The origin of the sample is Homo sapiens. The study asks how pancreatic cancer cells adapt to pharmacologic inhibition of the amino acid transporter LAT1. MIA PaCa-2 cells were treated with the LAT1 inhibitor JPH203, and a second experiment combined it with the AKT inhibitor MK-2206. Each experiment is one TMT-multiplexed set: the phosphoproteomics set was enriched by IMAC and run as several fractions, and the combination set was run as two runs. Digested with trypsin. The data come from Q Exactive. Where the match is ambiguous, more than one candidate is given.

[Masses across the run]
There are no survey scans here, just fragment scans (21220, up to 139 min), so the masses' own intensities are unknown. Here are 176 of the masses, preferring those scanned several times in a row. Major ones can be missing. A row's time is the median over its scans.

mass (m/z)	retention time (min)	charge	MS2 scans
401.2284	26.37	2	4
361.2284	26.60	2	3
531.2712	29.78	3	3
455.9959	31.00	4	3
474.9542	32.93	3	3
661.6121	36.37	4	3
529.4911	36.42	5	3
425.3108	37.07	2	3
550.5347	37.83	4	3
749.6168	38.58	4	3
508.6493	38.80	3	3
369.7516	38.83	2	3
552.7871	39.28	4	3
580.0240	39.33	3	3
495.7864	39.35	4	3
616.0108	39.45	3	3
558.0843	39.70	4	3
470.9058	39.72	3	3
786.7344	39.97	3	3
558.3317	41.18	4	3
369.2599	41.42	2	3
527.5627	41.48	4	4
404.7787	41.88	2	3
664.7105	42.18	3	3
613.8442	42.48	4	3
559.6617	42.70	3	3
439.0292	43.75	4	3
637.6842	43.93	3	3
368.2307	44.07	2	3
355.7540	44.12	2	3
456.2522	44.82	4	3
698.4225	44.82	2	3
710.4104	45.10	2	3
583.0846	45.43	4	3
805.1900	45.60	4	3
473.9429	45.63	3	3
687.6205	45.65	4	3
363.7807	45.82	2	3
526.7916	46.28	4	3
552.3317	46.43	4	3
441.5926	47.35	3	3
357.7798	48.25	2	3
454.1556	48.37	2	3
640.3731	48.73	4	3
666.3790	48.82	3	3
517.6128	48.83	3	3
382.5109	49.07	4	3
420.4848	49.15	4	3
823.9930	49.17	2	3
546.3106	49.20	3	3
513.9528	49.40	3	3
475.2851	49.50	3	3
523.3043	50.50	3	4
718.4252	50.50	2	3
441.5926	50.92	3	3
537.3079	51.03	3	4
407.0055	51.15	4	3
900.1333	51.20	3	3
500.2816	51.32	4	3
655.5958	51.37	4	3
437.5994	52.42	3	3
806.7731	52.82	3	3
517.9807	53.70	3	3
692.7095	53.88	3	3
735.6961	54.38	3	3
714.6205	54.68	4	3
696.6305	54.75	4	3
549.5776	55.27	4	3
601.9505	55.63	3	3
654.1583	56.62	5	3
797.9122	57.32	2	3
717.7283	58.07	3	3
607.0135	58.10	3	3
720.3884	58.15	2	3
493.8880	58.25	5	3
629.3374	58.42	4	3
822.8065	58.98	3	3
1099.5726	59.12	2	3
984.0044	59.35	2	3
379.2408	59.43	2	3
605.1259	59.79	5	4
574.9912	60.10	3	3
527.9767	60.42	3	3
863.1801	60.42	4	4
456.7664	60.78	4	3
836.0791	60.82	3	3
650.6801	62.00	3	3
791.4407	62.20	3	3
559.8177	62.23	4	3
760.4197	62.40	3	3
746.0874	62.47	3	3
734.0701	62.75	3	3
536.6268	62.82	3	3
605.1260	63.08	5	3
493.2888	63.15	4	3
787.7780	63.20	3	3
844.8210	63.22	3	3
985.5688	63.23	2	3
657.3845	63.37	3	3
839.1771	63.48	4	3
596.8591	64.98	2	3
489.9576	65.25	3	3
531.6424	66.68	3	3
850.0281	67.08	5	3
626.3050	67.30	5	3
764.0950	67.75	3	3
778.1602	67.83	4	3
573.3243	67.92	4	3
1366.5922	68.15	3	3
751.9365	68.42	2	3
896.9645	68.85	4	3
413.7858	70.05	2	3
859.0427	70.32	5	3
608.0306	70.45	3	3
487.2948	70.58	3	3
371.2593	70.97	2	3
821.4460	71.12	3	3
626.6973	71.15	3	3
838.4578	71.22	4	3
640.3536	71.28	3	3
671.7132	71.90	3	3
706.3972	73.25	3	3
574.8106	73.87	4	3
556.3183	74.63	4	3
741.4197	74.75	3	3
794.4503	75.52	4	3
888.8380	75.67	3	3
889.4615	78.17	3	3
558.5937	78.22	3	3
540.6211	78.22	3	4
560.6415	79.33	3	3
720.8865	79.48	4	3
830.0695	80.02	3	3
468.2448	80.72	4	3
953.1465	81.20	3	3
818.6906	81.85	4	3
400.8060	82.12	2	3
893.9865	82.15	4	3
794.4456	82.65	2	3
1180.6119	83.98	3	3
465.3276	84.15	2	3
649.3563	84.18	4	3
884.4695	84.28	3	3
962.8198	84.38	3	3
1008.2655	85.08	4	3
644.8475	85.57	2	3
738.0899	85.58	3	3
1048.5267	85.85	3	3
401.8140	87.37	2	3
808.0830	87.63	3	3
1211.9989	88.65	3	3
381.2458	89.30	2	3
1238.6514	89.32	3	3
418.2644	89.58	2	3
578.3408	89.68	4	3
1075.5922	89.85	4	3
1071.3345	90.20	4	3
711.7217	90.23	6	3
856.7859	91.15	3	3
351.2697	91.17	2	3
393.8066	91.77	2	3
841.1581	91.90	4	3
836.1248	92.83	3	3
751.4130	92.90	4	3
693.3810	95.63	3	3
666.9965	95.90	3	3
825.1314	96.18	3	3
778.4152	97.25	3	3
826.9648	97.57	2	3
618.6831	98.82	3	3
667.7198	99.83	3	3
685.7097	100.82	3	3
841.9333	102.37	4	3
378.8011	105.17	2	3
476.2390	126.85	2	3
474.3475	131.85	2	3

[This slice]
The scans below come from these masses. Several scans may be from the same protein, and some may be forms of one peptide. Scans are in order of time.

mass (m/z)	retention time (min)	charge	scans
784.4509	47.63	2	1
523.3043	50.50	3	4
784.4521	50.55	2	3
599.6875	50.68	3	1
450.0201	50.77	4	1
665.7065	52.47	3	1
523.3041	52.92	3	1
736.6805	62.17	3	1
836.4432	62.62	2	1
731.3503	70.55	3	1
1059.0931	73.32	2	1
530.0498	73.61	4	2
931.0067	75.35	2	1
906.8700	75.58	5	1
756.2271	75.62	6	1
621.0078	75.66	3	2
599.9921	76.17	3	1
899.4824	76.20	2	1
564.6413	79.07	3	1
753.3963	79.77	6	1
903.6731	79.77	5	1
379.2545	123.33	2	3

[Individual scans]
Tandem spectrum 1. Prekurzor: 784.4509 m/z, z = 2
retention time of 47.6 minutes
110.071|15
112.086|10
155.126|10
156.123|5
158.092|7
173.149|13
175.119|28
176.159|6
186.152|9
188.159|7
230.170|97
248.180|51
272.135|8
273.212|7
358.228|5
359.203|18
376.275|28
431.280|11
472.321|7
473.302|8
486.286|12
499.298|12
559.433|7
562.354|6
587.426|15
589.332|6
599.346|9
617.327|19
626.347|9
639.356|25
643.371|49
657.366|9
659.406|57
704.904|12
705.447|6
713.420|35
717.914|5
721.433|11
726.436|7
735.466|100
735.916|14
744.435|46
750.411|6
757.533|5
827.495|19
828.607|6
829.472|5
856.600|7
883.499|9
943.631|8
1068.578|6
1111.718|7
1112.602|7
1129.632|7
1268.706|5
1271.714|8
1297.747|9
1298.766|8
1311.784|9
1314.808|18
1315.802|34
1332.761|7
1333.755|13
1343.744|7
Ions assigned: {"735.466": "precursor-H3PO4++", "230.170": "whole tag", "175.119": "y1", "359.203": "y3", "587.426": "b1", "112.086": "Imm-R-NH3", "883.499": "y9-H3PO4", "943.631": "b5", "472.321": "b5++", "559.433": "a1", "856.600": "b4", "158.092": "y1-NH3", "1111.718": "b7-H3PO4", "828.607": "a4", "757.533": "b3"}
Candidates, best first:
* [+229.1629]-K[+229.1629]LGVSVS[+79.9663]PSR - 98%
Protein: Zinc finger CCCH domain-containing protein 18 (ZC3H18, Q86VM9)

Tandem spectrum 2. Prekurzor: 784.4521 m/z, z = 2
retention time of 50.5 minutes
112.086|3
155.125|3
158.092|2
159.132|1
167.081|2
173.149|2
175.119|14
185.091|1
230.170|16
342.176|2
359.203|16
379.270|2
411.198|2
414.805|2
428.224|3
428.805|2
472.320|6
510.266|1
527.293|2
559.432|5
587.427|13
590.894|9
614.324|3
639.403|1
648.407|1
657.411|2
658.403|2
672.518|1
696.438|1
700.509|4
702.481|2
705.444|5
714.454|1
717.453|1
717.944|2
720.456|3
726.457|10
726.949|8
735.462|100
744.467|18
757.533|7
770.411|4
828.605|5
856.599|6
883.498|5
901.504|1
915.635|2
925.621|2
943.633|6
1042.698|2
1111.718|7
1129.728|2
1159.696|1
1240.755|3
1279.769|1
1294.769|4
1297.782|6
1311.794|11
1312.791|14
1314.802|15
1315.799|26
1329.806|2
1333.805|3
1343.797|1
The same precursor as scan 1, but 3 min later. The peaks in common include that scan's b1, b3, b4, b5, b5++, y1 and y3.
Ions assigned: {"735.462": "precursor-H3PO4++", "359.203": "y3", "230.170": "whole tag", "175.119": "y1", "587.427": "b1", "1111.718": "b7-H3PO4", "757.533": "b3", "472.320": "b5++", "943.633": "b5", "856.599": "b4", "883.498": "y9-H3PO4", "828.605": "a4", "559.432": "a1", "770.411": "y8-H3PO4", "700.509": "b2", "614.324": "y6-H3PO4", "428.224": "y4-H3PO4", "112.086": "Imm-R-NH3", "1042.698": "b6", "527.293": "y5-H3PO4", "342.176": "y3-NH3", "158.092": "y1-NH3", "915.635": "a5", "925.621": "b5-H2O", "167.081": "internal PS-H2O", "672.518": "a2", "648.407": "b9-H3PO4++", "185.091": "internal PS"}
Candidates, best first:
* [+229.1629]-K[+229.1629]LGVSVS[+79.9663]PSR - 99%
Protein: Zinc finger CCCH domain-containing protein 18 (ZC3H18, Q86VM9)

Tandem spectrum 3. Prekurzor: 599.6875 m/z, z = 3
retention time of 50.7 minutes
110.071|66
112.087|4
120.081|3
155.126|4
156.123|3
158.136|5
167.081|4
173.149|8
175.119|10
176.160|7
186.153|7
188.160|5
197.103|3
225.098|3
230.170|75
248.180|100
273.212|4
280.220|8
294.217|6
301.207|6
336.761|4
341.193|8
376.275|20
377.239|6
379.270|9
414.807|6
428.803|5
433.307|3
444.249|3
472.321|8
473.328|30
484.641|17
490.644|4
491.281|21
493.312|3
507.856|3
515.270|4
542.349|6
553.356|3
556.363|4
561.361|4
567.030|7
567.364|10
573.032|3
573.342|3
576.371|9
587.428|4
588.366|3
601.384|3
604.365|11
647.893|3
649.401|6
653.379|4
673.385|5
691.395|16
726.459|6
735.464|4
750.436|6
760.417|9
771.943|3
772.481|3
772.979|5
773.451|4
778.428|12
Ions assigned: {"230.170": "whole tag", "175.119": "y1", "379.270": "b3++", "472.321": "b5++", "726.459": "b10-H3PO4++", "294.217": "b1++", "428.803": "b4++", "556.363": "b7-H3PO4++", "112.087": "Imm-R-NH3", "587.428": "b1"}
Candidates, best first:
* [+229.1629]-K[+229.1629]LGVSVS[+79.9663]PSRAR isolated at M+2 - 45%
* [+229.1629]-K[+229.1629]LGVSVSPS[+79.9663]RAR isolated at M+2 - 10%
The doubt is over which residue is modified.
Protein: Zinc finger CCCH domain-containing protein 18 (ZC3H18, Q86VM9), if the peptide is right

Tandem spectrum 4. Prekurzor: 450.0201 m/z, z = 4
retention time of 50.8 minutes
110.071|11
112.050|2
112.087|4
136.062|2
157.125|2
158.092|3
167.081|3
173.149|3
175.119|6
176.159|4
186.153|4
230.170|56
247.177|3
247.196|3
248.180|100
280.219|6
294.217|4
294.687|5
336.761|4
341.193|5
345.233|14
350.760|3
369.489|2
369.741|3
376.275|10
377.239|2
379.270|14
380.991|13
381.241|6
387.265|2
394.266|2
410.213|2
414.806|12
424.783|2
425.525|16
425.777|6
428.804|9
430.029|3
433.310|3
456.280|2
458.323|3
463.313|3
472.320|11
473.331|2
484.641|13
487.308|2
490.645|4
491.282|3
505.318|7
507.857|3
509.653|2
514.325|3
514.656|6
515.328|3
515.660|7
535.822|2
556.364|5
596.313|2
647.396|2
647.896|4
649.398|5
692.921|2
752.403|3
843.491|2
Ions assigned: {"230.170": "whole tag", "379.270": "b3++", "472.320": "b5++", "428.804": "b4++", "175.119": "y1", "556.364": "b7-H3PO4++", "112.087": "Imm-R-NH3", "294.217": "b1++", "463.313": "b5-H2O++", "350.760": "b2++", "158.092": "y1-NH3"}
Candidates, best first:
* [+229.1629]-K[+229.1629]LGVSVS[+79.9663]PSRAR isolated at M+2 - 30%
* [+229.1629]-K[+229.1629]LGVSVSPS[+79.9663]RAR isolated at M+2 - 10%
* [+229.1629]-K[+229.1629]LGVS[+79.9663]VSPSRAR isolated at M+2 - 5%
The doubt is over which residue is modified.
Protein: Zinc finger CCCH domain-containing protein 18 (ZC3H18, Q86VM9), if the peptide is right

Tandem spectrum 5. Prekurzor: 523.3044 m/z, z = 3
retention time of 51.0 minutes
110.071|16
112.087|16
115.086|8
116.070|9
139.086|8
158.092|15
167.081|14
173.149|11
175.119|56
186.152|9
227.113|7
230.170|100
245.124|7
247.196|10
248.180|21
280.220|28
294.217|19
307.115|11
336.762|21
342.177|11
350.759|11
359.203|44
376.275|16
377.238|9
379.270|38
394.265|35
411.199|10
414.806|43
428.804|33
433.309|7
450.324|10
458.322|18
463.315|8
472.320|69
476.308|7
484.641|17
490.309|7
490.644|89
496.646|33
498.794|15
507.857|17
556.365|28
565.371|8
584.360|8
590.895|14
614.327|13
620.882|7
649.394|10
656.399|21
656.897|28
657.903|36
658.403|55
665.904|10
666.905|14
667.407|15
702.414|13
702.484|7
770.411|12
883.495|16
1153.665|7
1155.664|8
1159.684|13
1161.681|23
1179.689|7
The same neutral mass as scan 2, at another charge. Recurring here: scan 2's b5++, y1 and y3.
Ions assigned: {"230.170": "whole tag", "490.644": "precursor-H3PO4+++", "472.320": "b5++", "175.119": "y1", "359.203": "y3", "379.270": "b3++", "428.804": "b4++", "556.365": "b7-H3PO4++", "294.217": "b1++", "883.495": "y9-H3PO4", "112.087": "Imm-R-NH3", "158.092": "y1-NH3", "614.327": "y6-H3PO4", "770.411": "y8-H3PO4", "342.177": "y3-NH3", "350.759": "b2++", "463.315": "b5-H2O++", "245.124": "y2-NH3"}
Candidates, best first:
* [+229.1629]-K[+229.1629]LGVSVS[+79.9663]PSR - 90%
* [+229.1629]-K[+229.1629]LGVS[+79.9663]VSPSR - 10%
The doubt is over which residue is modified.
Protein: Zinc finger CCCH domain-containing protein 18 (ZC3H18, Q86VM9)

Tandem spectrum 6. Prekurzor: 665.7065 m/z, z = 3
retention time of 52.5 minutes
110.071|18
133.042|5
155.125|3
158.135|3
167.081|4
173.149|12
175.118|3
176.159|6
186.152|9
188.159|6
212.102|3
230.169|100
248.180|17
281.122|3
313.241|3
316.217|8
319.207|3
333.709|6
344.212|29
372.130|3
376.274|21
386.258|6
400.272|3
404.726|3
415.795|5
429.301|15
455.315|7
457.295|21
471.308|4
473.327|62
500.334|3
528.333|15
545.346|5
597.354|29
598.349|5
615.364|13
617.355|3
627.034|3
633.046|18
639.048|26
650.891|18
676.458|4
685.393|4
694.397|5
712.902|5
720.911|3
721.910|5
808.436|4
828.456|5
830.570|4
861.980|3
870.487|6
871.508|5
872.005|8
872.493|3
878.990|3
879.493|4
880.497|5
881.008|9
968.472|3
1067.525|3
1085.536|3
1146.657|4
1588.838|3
Ions assigned: {"230.169": "whole tag", "473.327": "y2", "344.212": "b1", "597.354": "b4-H3PO4", "457.295": "b2", "376.274": "y1", "650.891": "y7++", "633.046": "precursor-H3PO4+++", "429.301": "a2", "528.333": "b3", "316.217": "a1", "455.315": "y2-H2O", "828.456": "internal PNC[+57.0215]VK[+229.1629]", "545.346": "y5++", "712.902": "b9-H3PO4++", "133.042": "Imm-C(cam)", "415.795": "y3++", "372.130": "internal PNC[+57.0215]", "212.102": "internal PN", "500.334": "a3", "968.472": "b7-H3PO4"}
Candidates, best first:
* [+229.1629]-NLAS[+79.9663]PNC[+57.0215]VK[+229.1629]PK[+229.1629] - 99%
Protein: E3 ubiquitin-protein ligase Praja-1 (PJA1, Q8NG27)

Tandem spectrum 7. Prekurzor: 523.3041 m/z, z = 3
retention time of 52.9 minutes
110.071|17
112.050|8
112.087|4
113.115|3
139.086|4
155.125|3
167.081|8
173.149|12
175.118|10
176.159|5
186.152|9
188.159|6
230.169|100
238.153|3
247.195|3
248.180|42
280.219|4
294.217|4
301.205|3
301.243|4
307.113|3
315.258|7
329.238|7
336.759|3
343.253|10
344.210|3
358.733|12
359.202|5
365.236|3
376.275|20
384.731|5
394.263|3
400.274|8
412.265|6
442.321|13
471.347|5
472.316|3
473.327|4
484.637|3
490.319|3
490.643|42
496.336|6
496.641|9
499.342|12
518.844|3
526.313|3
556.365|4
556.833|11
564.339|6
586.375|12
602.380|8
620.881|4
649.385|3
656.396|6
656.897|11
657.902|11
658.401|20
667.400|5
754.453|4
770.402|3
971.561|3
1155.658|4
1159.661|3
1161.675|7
The same neutral mass as scan 2, at another charge, but 2 min later. Shared peaks include that scan's b5++, y1 and y3.
Ions assigned: {"230.169": "whole tag", "490.643": "precursor-H3PO4+++", "175.118": "y1", "359.202": "y3", "294.217": "b1++", "112.087": "Imm-R-NH3", "556.365": "b7-H3PO4++", "472.316": "b5++", "770.402": "y8-H3PO4"}
Candidates, best first:
* [+229.1629]-K[+229.1629]LGVSVS[+79.9663]PSR - 80%
* [+229.1629]-K[+229.1629]LGVS[+79.9663]VSPSR - 10%
The doubt is over which residue is modified.
Protein: Zinc finger CCCH domain-containing protein 18 (ZC3H18, Q86VM9)

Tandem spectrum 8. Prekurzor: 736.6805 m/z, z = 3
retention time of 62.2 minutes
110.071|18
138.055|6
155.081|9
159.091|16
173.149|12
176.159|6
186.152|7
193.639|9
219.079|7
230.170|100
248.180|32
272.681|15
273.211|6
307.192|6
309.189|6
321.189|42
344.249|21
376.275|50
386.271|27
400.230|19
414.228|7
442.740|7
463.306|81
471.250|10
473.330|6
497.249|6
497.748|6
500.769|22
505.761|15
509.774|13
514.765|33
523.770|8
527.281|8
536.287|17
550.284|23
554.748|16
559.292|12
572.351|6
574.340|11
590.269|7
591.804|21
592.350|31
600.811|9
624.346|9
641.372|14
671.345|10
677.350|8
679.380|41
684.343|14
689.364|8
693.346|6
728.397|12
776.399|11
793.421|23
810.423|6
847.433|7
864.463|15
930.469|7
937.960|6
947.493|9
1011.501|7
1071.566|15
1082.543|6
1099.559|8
Ions assigned: {"230.170": "whole tag", "463.306": "y2", "376.275": "y1", "321.189": "b3-H3PO4++", "679.380": "y4", "514.765": "b7-H3PO4++", "592.350": "y3", "386.271": "b1", "550.284": "b8-H3PO4++", "793.421": "y5", "159.091": "Imm-W", "554.748": "b7-H2O++", "864.463": "y6", "641.372": "b3-H3PO4", "776.399": "y5-NH3", "574.340": "y3-H2O", "471.250": "b6-H3PO4++", "193.639": "b1++", "947.493": "y7-CH4SO", "1099.559": "b8-H3PO4", "414.228": "b4-H3PO4++", "847.433": "y6-NH3", "1011.501": "y7", "219.079": "internal AM[+15.9949]", "442.740": "b5-H3PO4++", "590.269": "b8-H2O++", "497.748": "y7-H2O++ iso1", "497.249": "y7-H2O++", "1082.543": "y8", "572.351": "b2"}
Candidates, best first:
* [+229.1629]-RWS[+79.9663]WGGSAM[+15.9949]ANSESK[+229.1629] - 99%
Protein: MAP7 domain-containing protein 3 (MAP7D3, Q8IWC1)

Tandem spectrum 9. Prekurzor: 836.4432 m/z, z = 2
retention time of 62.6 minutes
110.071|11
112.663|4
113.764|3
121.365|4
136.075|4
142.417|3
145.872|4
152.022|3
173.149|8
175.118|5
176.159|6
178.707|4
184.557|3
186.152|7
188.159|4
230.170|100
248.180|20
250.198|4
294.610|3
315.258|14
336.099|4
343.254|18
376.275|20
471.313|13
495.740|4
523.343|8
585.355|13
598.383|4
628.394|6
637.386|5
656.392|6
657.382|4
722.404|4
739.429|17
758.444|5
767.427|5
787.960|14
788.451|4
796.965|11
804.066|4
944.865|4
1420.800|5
Ions assigned: {"230.170": "whole tag", "376.275": "y1", "343.254": "b1", "739.429": "b5-H3PO4", "315.258": "a1", "471.313": "b2", "585.355": "b3", "523.343": "y2", "628.394": "a4", "656.392": "b4", "637.386": "y3"}
Candidates, best first:
* [+229.1629]-LQNAT[+79.9663]PTNFK[+229.1629] - 90%
* [+229.1629]-LQNATPT[+79.9663]NFK[+229.1629] - 10%
The doubt is over which residue is modified.
Protein: Testis-expressed protein 10 (TEX10, Q9NXF1)

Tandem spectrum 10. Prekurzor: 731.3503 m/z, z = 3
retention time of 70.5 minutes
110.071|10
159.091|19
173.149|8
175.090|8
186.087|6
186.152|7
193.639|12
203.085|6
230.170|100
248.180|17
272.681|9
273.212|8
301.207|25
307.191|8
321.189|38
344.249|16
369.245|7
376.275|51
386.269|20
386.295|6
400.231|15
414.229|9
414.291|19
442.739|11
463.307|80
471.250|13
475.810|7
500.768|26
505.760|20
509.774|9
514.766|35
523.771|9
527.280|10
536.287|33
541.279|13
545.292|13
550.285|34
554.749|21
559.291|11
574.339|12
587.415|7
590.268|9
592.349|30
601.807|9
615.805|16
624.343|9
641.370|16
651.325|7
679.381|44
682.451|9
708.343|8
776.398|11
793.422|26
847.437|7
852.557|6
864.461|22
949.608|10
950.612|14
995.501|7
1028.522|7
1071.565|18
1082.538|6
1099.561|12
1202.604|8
Relative to scan 8, the neutral mass is about 15.99 Da lighter. The peaks in common include scan 8's b1, b1++, y1, y2, y3, y4, y5 and y6. Moved by the same mass: scan 8's y7 to 995.501.
Ions assigned: {"230.170": "whole tag", "463.307": "y2", "376.275": "y1", "679.381": "y4", "321.189": "b3-H3PO4++", "514.766": "b7-H3PO4++", "550.285": "b8-H3PO4++", "592.349": "y3", "793.422": "y5", "864.461": "y6", "554.749": "b7-H2O++", "386.269": "b1", "159.091": "Imm-W", "615.805": "b9-H3PO4++", "641.370": "b3-H3PO4", "471.250": "b6-H3PO4++", "193.639": "b1++", "1099.561": "b8-H3PO4", "574.339": "y3-H2O", "776.398": "y5-NH3", "442.739": "b5-H3PO4++", "590.268": "b8-H2O++", "414.229": "b4-H3PO4++", "175.090": "internal AM-CO", "708.343": "b11-H3PO4++", "651.325": "b10-H3PO4++", "847.437": "y6-NH3", "1028.522": "b7-H3PO4", "995.501": "y7", "203.085": "internal AM", "186.087": "internal AN"}
Candidates, best first:
* [+229.1629]-RWS[+79.9663]WGGSAMANSESK[+229.1629] - 99%
Protein: MAP7 domain-containing protein 3 (MAP7D3, Q8IWC1)

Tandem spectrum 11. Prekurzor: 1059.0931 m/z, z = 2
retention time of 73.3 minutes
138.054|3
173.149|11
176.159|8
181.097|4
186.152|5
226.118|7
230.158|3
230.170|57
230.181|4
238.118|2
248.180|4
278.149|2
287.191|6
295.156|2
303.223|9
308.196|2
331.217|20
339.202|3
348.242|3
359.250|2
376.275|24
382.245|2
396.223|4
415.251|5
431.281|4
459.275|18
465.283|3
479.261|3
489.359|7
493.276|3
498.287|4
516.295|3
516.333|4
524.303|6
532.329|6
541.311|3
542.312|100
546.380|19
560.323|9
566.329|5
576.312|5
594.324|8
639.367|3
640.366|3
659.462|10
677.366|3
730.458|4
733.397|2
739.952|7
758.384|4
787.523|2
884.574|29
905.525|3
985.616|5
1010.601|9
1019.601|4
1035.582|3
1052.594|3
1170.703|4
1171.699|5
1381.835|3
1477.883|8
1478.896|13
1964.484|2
Ions assigned: {"542.312": "b3-H3PO4", "230.170": "whole tag", "884.574": "y6", "376.275": "y1", "331.217": "b1", "546.380": "y3", "459.275": "b2", "1478.896": "y12 iso1", "659.462": "y4", "303.223": "a1", "1477.883": "y12", "594.324": "internal PPLGQT", "489.359": "y2", "226.118": "internal PQ", "1171.699": "y9 iso1", "985.616": "y7", "431.281": "a2", "1170.703": "y9", "396.223": "internal PLGQ", "493.276": "internal PPLGQ", "639.367": "b4-H3PO4", "339.202": "internal PQL", "308.196": "internal PPL", "787.523": "y5", "359.250": "y1-NH3"}
Candidates, best first:
* [+229.1629]-TQT[+79.9663]PPLGQTPQLGLK[+229.1629] - 95%
Protein: Eukaryotic translation initiation factor 4 gamma 2 (EIF4G2, P78344)

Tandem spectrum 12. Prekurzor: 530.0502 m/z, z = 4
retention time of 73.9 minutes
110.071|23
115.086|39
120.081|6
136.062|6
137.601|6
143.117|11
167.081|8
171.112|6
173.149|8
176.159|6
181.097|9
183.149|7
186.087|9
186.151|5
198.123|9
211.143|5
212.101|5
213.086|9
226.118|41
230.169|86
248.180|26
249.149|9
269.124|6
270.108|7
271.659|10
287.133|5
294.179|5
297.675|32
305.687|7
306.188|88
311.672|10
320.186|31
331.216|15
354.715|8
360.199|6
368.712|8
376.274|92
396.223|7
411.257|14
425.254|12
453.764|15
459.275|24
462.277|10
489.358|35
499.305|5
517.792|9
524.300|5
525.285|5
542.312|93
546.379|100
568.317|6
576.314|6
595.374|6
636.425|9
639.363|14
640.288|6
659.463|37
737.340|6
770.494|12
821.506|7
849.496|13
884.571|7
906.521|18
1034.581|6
Same neutral mass as scan 11, in a different charge state. Recurring here: scan 11's b1, b2, y1, y2, y3, y4 and y6.
Ions assigned: {"546.379": "y3", "542.312": "b3-H3PO4", "376.274": "y1", "230.169": "whole tag", "226.118": "internal PQ", "659.463": "y4", "489.358": "y2", "459.275": "b2", "906.521": "b7-H3PO4", "331.216": "b1", "639.363": "b4-H3PO4", "849.496": "b6-H3PO4", "770.494": "y5-NH3", "143.117": "internal LG-CO", "186.087": "internal GQ", "198.123": "internal PQ-CO", "396.223": "internal PLGQ", "183.149": "internal PL-CO", "884.571": "y6", "1034.581": "b8-H3PO4", "737.340": "b4", "269.124": "internal GQT-H2O", "171.112": "internal LG", "640.288": "b3", "287.133": "internal GQT", "211.143": "internal PL"}
Candidates, best first:
* [+229.1629]-TQT[+79.9663]PPLGQTPQLGLK[+229.1629] - 99%
Protein: Eukaryotic translation initiation factor 4 gamma 2 (EIF4G2, P78344)

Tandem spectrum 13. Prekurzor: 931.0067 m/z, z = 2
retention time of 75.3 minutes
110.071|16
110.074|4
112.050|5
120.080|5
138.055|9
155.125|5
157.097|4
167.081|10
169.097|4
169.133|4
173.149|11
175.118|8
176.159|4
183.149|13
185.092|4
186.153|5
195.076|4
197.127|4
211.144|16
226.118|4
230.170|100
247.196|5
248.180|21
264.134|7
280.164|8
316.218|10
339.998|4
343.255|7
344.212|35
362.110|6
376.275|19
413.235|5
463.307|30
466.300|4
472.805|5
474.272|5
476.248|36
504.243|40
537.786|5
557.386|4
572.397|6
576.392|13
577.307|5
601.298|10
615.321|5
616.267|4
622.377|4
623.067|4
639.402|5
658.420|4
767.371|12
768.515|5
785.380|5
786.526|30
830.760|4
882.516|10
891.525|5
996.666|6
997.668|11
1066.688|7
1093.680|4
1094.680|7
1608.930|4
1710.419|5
Ions assigned: {"230.170": "whole tag", "504.243": "b2", "476.248": "a2", "344.212": "b1", "786.526": "y5", "463.307": "y2", "376.275": "y1", "576.392": "y3", "767.371": "b5-H3PO4", "601.298": "b3", "316.218": "a1", "996.666": "y7", "362.110": "internal PPS[+79.9663]", "768.515": "y5-H2O"}
Candidates, best first:
* [+229.1629]-NC[+57.0215]PPS[+79.9663]PLPLISK[+229.1629] - 99%
Protein: MAP7 domain-containing protein 3 (MAP7D3, Q8IWC1)

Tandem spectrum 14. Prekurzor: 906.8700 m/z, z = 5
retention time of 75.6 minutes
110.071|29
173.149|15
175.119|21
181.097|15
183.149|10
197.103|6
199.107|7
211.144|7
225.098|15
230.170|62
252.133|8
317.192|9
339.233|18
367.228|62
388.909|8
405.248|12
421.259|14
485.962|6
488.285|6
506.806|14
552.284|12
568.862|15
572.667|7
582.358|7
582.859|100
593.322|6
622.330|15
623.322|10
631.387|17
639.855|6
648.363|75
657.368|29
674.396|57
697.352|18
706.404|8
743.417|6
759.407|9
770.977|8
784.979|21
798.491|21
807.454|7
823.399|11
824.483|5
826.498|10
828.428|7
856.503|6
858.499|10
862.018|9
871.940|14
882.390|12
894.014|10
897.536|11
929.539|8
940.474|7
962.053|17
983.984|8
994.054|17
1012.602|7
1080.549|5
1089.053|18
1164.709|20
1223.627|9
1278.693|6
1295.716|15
Ions assigned: {"582.859": "b6++", "648.363": "y12-H3PO4++", "230.170": "whole tag", "367.228": "b1", "674.396": "y6", "657.368": "y6-NH3", "110.071": "Imm-H", "784.979": "b10++", "798.491": "internal PELTK[+229.1629]", "175.119": "y1", "1164.709": "b6", "1089.053": "y21-H3PO4++", "697.352": "y12++", "339.233": "a1", "994.054": "b14++", "631.387": "b7++", "1295.716": "y12-H3PO4", "225.098": "internal SH", "181.097": "internal PT-H2O", "421.259": "b7+++", "871.940": "y17-H3PO4++", "506.806": "y9-H3PO4++", "405.248": "internal PPPL", "552.284": "internal PPPLM[+15.9949]", "858.499": "b11++", "623.322": "internal PPPLM[+15.9949]A", "183.149": "internal PL-CO", "894.014": "b12++", "1223.627": "y24-H3PO4++", "317.192": "y3", "706.404": "b4", "388.909": "b6+++", "983.984": "y19-H3PO4++", "929.539": "b13++", "807.454": "b5", "211.144": "internal PL", "828.428": "y16-H3PO4++", "1012.602": "y9-H3PO4", "199.107": "internal PT", "572.667": "b11+++", "940.474": "y18-H3PO4++", "743.417": "y7-H3PO4", "485.962": "b9+++", "197.103": "internal SH-CO", "856.503": "y8-H3PO4", "593.322": "b3"}
Candidates, best first:
* [+229.1629]-HPELTK[+229.1629]PPPLM[+15.9949]AAEPTAPLSHSASSDPADRLS[+79.9663]PFLAAR - 99%
Protein: TBC1 domain family member 24 (TBC1D24, Q9ULP9)

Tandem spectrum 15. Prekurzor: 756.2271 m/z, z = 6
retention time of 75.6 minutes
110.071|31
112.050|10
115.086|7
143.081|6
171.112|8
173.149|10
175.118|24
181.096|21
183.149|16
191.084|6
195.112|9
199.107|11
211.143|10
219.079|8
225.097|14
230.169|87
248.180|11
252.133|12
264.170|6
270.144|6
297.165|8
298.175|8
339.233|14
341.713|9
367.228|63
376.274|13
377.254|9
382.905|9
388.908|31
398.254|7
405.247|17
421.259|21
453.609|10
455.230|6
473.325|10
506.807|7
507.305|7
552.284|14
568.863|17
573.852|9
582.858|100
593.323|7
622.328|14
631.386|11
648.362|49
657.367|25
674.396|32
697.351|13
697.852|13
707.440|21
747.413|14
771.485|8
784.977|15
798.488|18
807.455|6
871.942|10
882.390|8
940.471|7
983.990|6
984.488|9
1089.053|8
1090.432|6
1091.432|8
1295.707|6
Ions assigned: {"582.858": "b6++", "230.169": "whole tag", "367.228": "b1", "648.362": "y12-H3PO4++", "674.396": "y6", "110.071": "Imm-H", "388.908": "b6+++", "657.367": "y6-NH3", "175.118": "y1", "181.096": "internal PT-H2O", "421.259": "b7+++", "798.488": "internal PELTK[+229.1629]", "405.247": "internal PPPL", "183.149": "internal PL-CO", "784.977": "b10++", "225.097": "internal SH", "339.233": "a1", "552.284": "internal PPPLM[+15.9949]", "697.852": "y12++ iso1", "697.351": "y12++", "252.133": "internal PTA-H2O", "199.107": "internal PT", "631.386": "b7++", "453.609": "b8+++", "871.942": "y17-H3PO4++", "211.143": "internal PL", "573.852": "b6-H2O++", "195.112": "internal PP", "984.488": "y19-H3PO4++ iso1", "171.112": "internal PT-CO", "297.165": "b3++", "298.175": "internal PLS", "1089.053": "y21-H3PO4++", "219.079": "internal M[+15.9949]A", "593.323": "b3", "115.086": "internal AA-CO", "940.471": "y18-H3PO4++", "506.807": "y9-H3PO4++", "507.305": "y9-H3PO4++ iso1", "143.081": "internal AA", "1295.707": "y12-H3PO4", "270.144": "internal PTA", "191.084": "internal M[+15.9949]A-CO", "983.990": "y19-H3PO4++", "807.455": "b5", "455.230": "internal PPLM[+15.9949]"}
Candidates, best first:
* [+229.1629]-HPELTK[+229.1629]PPPLM[+15.9949]AAEPTAPLSHSASSDPADRLS[+79.9663]PFLAAR isolated at M+2 - 90%
Protein: TBC1 domain family member 24 (TBC1D24, Q9ULP9)

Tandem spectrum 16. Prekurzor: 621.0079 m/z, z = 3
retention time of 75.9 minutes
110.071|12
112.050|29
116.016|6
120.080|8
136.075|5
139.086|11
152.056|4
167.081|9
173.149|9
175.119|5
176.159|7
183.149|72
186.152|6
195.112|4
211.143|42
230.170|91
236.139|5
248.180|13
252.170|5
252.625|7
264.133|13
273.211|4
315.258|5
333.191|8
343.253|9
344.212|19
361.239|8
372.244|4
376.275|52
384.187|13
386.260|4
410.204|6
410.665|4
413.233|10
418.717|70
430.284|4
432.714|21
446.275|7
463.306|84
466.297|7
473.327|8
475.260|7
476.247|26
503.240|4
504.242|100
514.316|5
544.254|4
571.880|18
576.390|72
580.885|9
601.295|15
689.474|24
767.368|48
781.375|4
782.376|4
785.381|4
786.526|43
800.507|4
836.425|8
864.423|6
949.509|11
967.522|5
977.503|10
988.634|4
Same neutral mass as scan 13, in a different charge state. Recurring here: that scan's b1, b2, b3, y1, y2, y3 and y5.
Ions assigned: {"504.242": "b2", "230.170": "whole tag", "463.306": "y2", "183.149": "internal PL-CO", "576.390": "y3", "376.275": "y1", "767.368": "b5-H3PO4", "786.526": "y5", "211.143": "internal PL", "476.247": "a2", "689.474": "y4", "344.212": "b1", "601.295": "b3", "977.503": "b7-H3PO4", "864.423": "b6-H3PO4", "195.112": "internal PP"}
Candidates, best first:
* [+229.1629]-NC[+57.0215]PPS[+79.9663]PLPLISK[+229.1629] - 99%
Protein: MAP7 domain-containing protein 3 (MAP7D3, Q8IWC1)

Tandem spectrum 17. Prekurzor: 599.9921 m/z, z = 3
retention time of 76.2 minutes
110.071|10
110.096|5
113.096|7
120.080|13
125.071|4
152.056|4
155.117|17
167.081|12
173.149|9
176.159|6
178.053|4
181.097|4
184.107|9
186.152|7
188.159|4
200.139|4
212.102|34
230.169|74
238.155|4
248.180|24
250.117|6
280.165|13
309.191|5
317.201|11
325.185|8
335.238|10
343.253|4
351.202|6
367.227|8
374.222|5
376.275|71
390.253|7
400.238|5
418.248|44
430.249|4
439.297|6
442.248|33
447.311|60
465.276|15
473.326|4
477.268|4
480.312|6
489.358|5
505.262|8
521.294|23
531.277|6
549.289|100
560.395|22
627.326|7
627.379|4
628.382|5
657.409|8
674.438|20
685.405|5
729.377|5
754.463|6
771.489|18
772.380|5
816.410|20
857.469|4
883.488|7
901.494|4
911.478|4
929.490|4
Ions assigned: {"549.289": "b3", "230.169": "whole tag", "376.275": "y1", "447.311": "y2", "418.248": "b2", "212.102": "internal PN", "521.294": "a3", "560.395": "y3", "674.438": "y4", "816.410": "b6-H3PO4", "771.489": "y5", "317.201": "b1", "184.107": "internal PN-CO", "325.185": "internal LPN", "657.409": "y4-NH3", "390.253": "a2", "531.277": "b3-H2O", "754.463": "y5-NH3", "400.238": "b2-H2O", "729.377": "b5-H3PO4", "929.490": "b7-H3PO4"}
Candidates, best first:
* [+229.1629]-STMPT[+79.9663]SLPNLAK[+229.1629] - 60%
* [+229.1629]-STMPTS[+79.9663]LPNLAK[+229.1629] - 40%
The doubt is over which residue is modified.
Protein: Neurogenic locus notch homolog protein 2 (NOTCH2, Q04721)

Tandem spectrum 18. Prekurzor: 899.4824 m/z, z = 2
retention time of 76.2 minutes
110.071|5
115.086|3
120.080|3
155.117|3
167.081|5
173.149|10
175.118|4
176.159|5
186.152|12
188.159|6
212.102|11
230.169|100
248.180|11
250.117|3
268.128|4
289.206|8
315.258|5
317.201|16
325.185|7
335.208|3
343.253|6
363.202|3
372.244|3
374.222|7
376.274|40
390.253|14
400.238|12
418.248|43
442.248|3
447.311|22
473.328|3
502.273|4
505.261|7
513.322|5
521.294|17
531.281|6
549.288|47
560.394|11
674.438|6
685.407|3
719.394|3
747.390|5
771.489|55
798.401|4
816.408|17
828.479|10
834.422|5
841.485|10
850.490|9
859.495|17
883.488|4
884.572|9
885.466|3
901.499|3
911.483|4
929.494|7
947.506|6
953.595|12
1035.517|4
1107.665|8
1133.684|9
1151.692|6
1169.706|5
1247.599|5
Ions assigned: {"230.169": "whole tag", "771.489": "y5", "549.288": "b3", "418.248": "b2", "376.274": "y1", "447.311": "y2", "816.408": "b6-H3PO4", "521.294": "a3", "317.201": "b1", "390.253": "a2", "953.595": "y7-H3PO4", "400.238": "b2-H2O", "212.102": "internal PN", "560.394": "y3", "850.490": "precursor-H3PO4++", "884.572": "y6", "289.206": "a1", "929.494": "b7-H3PO4", "325.185": "internal LPN", "531.281": "b3-H2O", "1151.692": "y9-H3PO4", "674.438": "y4", "747.390": "b5", "719.394": "a5"}
Candidates, best first:
* [+229.1629]-STMPTS[+79.9663]LPNLAK[+229.1629] - 99%
Protein: Neurogenic locus notch homolog protein 2 (NOTCH2, Q04721)

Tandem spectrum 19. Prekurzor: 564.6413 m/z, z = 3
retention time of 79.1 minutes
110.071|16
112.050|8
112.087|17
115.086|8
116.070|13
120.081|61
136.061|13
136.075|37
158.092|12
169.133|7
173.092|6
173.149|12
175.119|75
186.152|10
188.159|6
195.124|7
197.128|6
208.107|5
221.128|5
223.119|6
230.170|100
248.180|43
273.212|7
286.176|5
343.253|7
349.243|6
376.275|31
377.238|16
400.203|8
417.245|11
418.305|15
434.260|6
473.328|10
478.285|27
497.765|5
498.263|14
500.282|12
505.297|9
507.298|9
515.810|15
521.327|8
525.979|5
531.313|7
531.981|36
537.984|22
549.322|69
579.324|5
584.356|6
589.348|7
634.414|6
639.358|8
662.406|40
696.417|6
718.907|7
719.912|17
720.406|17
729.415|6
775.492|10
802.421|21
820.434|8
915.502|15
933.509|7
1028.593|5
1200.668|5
Ions assigned: {"230.170": "whole tag", "175.119": "y1", "549.322": "b3", "120.081": "Imm-F", "662.406": "b4", "136.075": "Imm-Y", "531.981": "precursor-H3PO4+++", "478.285": "b2", "112.087": "Imm-R-NH3", "377.238": "b1", "500.282": "y4-H3PO4", "158.092": "y1-NH3", "417.245": "y3", "775.492": "b5", "521.327": "a3", "589.348": "b8-H3PO4++", "531.313": "b3-H2O", "634.414": "a4", "173.092": "internal TA", "349.243": "a1", "286.176": "internal TAI"}
Candidates, best first:
* [+229.1629]-FTAILYRT[+79.9663]LER - 98%
Protein: MAP7 domain-containing protein 3 (MAP7D3, Q8IWC1)

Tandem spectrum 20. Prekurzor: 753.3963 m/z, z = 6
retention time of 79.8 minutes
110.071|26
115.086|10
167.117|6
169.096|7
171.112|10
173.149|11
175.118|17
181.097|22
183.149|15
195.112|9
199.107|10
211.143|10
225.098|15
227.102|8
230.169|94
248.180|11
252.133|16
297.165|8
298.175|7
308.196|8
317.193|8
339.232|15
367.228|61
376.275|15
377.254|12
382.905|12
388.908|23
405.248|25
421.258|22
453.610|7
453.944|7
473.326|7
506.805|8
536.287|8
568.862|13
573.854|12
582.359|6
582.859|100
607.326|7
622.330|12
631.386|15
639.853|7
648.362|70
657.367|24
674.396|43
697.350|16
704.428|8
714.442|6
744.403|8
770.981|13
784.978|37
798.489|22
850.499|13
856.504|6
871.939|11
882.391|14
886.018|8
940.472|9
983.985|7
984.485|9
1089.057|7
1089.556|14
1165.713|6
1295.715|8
Ions assigned: {"582.859": "b6++", "230.169": "whole tag", "648.362": "y12-H3PO4++", "367.228": "b1", "674.396": "y6", "784.978": "b10++", "110.071": "Imm-H", "405.248": "internal PPPL", "657.367": "y6-NH3", "388.908": "b6+++", "798.489": "internal PELTK[+229.1629]", "181.097": "internal PT-H2O", "421.258": "b7+++", "175.118": "y1", "697.350": "y12++", "339.232": "a1", "183.149": "internal PL-CO", "631.386": "b7++", "225.098": "internal SH", "1089.556": "y21-H3PO4++ iso1", "850.499": "b11++", "573.854": "b6-H2O++", "871.939": "y17-H3PO4++", "171.112": "internal PT-CO", "199.107": "internal PT", "211.143": "internal PL", "984.485": "y19-H3PO4++ iso1", "195.112": "internal PP", "940.472": "y18-H3PO4++", "297.165": "b3++", "1295.715": "y12-H3PO4", "308.196": "internal PPL", "886.018": "b12++", "506.805": "y9-H3PO4++", "317.193": "y3", "536.287": "internal PPPLM", "227.102": "internal PE", "453.944": "b8+++ iso1", "298.175": "internal PLS", "607.326": "internal PPPLMA", "169.096": "internal AP", "983.985": "y19-H3PO4++", "453.610": "b8+++", "1089.057": "y21-H3PO4++", "856.504": "y8-H3PO4", "167.117": "internal PP-CO"}
Candidates, best first:
* [+229.1629]-HPELTK[+229.1629]PPPLMAAEPTAPLSHSASSDPADRLS[+79.9663]PFLAAR isolated at M+1 - 90%
Protein: TBC1 domain family member 24 (TBC1D24, Q9ULP9)

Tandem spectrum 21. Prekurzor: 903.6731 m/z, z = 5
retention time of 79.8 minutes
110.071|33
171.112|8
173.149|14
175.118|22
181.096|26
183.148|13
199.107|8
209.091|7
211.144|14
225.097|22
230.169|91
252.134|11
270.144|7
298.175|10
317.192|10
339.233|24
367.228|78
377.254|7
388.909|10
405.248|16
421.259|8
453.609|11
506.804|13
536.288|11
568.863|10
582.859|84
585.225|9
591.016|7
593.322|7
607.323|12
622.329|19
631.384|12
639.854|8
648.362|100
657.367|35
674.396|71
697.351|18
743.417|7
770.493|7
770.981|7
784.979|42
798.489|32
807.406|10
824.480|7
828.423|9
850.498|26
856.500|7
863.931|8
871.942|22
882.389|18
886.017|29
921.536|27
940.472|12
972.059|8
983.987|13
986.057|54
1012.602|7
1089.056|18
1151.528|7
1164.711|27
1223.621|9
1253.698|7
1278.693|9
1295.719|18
Compared with scan 14, this peptide measures about 15.98 Da lighter. The peaks in common include that scan's b6+++, b7++, b7+++, b10++, y1, y3, y6 and y12++. Moved by the same mass, divided by the ion's charge: scan 14's b11++ to 850.498, b12++ to 886.017, b13++ to 921.536, b14++ to 986.057.
Ions assigned: {"648.362": "y12-H3PO4++", "230.169": "whole tag", "582.859": "b6++", "367.228": "b1", "674.396": "y6", "986.057": "b14++", "784.979": "b10++", "657.367": "y6-NH3", "110.071": "Imm-H", "798.489": "internal PELTK[+229.1629]", "886.017": "b12++", "921.536": "b13++", "1164.711": "b6", "181.096": "internal PT-H2O", "850.498": "b11++", "339.233": "a1", "871.942": "y17-H3PO4++", "225.097": "internal SH", "175.118": "y1", "1089.056": "y21-H3PO4++", "1295.719": "y12-H3PO4", "697.351": "y12++", "405.248": "internal PPPL", "211.144": "internal PL", "983.987": "y19-H3PO4++", "183.148": "internal PL-CO", "506.804": "y9-H3PO4++", "631.384": "b7++", "940.472": "y18-H3PO4++", "607.323": "internal PPPLMA", "252.134": "internal PTA-H2O", "536.288": "internal PPPLM", "453.609": "b8+++", "388.909": "b6+++", "317.192": "y3", "298.175": "internal PLS", "828.423": "y16-H3PO4++", "1223.621": "y24-H3PO4++", "171.112": "internal PT-CO", "199.107": "internal PT", "421.259": "b7+++", "593.322": "b3", "743.417": "y7-H3PO4", "591.016": "b12+++", "270.144": "internal PTA", "1012.602": "y9-H3PO4", "856.500": "y8-H3PO4"}
Candidates, best first:
* [+229.1629]-HPELTK[+229.1629]PPPLMAAEPTAPLSHSASSDPADRLS[+79.9663]PFLAAR - 99%
Protein: TBC1 domain family member 24 (TBC1D24, Q9ULP9)

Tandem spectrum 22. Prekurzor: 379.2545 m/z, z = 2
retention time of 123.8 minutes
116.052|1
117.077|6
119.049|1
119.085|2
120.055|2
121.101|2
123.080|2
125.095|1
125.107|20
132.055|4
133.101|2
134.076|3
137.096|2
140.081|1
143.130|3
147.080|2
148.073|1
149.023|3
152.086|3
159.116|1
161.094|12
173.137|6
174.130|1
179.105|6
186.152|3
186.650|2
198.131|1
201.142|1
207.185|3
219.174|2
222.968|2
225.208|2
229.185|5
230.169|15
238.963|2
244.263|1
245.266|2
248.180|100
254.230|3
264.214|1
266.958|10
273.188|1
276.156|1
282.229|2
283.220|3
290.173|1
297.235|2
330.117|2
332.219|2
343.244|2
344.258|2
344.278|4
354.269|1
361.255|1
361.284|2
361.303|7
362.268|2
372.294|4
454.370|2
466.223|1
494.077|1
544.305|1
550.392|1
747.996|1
Ions assigned: none
Candidates, best first: unassigned

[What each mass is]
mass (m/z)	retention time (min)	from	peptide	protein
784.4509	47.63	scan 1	[+229.1629]-K[+229.1629]LGVSVS[+79.9663]PSR	ZC3H18
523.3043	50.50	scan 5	[+229.1629]-K[+229.1629]LGVSVS[+79.9663]PSR (site uncertain)	ZC3H18
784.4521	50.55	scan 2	[+229.1629]-K[+229.1629]LGVSVS[+79.9663]PSR	ZC3H18
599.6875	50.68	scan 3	[+229.1629]-K[+229.1629]LGVSVS[+79.9663]PSRAR isolated at M+2 (only a guess)	ZC3H18, if the peptide is right
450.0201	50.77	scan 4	[+229.1629]-K[+229.1629]LGVSVS[+79.9663]PSRAR isolated at M+2 (only a guess)	ZC3H18, if the peptide is right
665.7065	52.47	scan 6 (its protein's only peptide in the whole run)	[+229.1629]-NLAS[+79.9663]PNC[+57.0215]VK[+229.1629]PK[+229.1629]	PJA1 (rests on one peptide)
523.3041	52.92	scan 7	[+229.1629]-K[+229.1629]LGVSVS[+79.9663]PSR (site uncertain)	ZC3H18
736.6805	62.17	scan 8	[+229.1629]-RWS[+79.9663]WGGSAM[+15.9949]ANSESK[+229.1629]	MAP7D3
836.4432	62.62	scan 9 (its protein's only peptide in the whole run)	[+229.1629]-LQNAT[+79.9663]PTNFK[+229.1629] (site uncertain)	TEX10 (rests on one peptide)
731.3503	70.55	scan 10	[+229.1629]-RWS[+79.9663]WGGSAMANSESK[+229.1629]	MAP7D3
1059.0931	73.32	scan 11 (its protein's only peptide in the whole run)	[+229.1629]-TQT[+79.9663]PPLGQTPQLGLK[+229.1629]	EIF4G2 (rests on one peptide)
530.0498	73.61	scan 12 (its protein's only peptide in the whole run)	[+229.1629]-TQT[+79.9663]PPLGQTPQLGLK[+229.1629]	EIF4G2 (rests on one peptide)
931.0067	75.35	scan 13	[+229.1629]-NC[+57.0215]PPS[+79.9663]PLPLISK[+229.1629]	MAP7D3
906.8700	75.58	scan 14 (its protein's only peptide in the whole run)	[+229.1629]-HPELTK[+229.1629]PPPLM[+15.9949]AAEPTAPLSHSASSDPADRLS[+79.9663]PFLAAR	TBC1D24 (rests on one peptide)
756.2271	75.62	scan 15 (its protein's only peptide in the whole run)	[+229.1629]-HPELTK[+229.1629]PPPLM[+15.9949]AAEPTAPLSHSASSDPADRLS[+79.9663]PFLAAR isolated at M+2	TBC1D24 (rests on one peptide)
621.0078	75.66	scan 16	[+229.1629]-NC[+57.0215]PPS[+79.9663]PLPLISK[+229.1629]	MAP7D3
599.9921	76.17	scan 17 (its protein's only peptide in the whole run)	[+229.1629]-STMPT[+79.9663]SLPNLAK[+229.1629] (site uncertain)	NOTCH2 (rests on one peptide)
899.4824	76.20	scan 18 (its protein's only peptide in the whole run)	[+229.1629]-STMPTS[+79.9663]LPNLAK[+229.1629]	NOTCH2 (rests on one peptide)
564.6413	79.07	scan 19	[+229.1629]-FTAILYRT[+79.9663]LER	MAP7D3
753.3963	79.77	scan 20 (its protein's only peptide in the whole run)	[+229.1629]-HPELTK[+229.1629]PPPLMAAEPTAPLSHSASSDPADRLS[+79.9663]PFLAAR isolated at M+1	TBC1D24 (rests on one peptide)
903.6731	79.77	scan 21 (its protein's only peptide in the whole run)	[+229.1629]-HPELTK[+229.1629]PPPLMAAEPTAPLSHSASSDPADRLS[+79.9663]PFLAAR	TBC1D24 (rests on one peptide)
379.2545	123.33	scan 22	unassigned	-

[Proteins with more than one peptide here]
- Scans 8, 10, 13, 16 and 19: 3 peptides of MAP7 domain-containing protein 3 (MAP7D3, Q8IWC1). These scans cover residues 142-152, 163-177 and 520-531 of its 876 residues.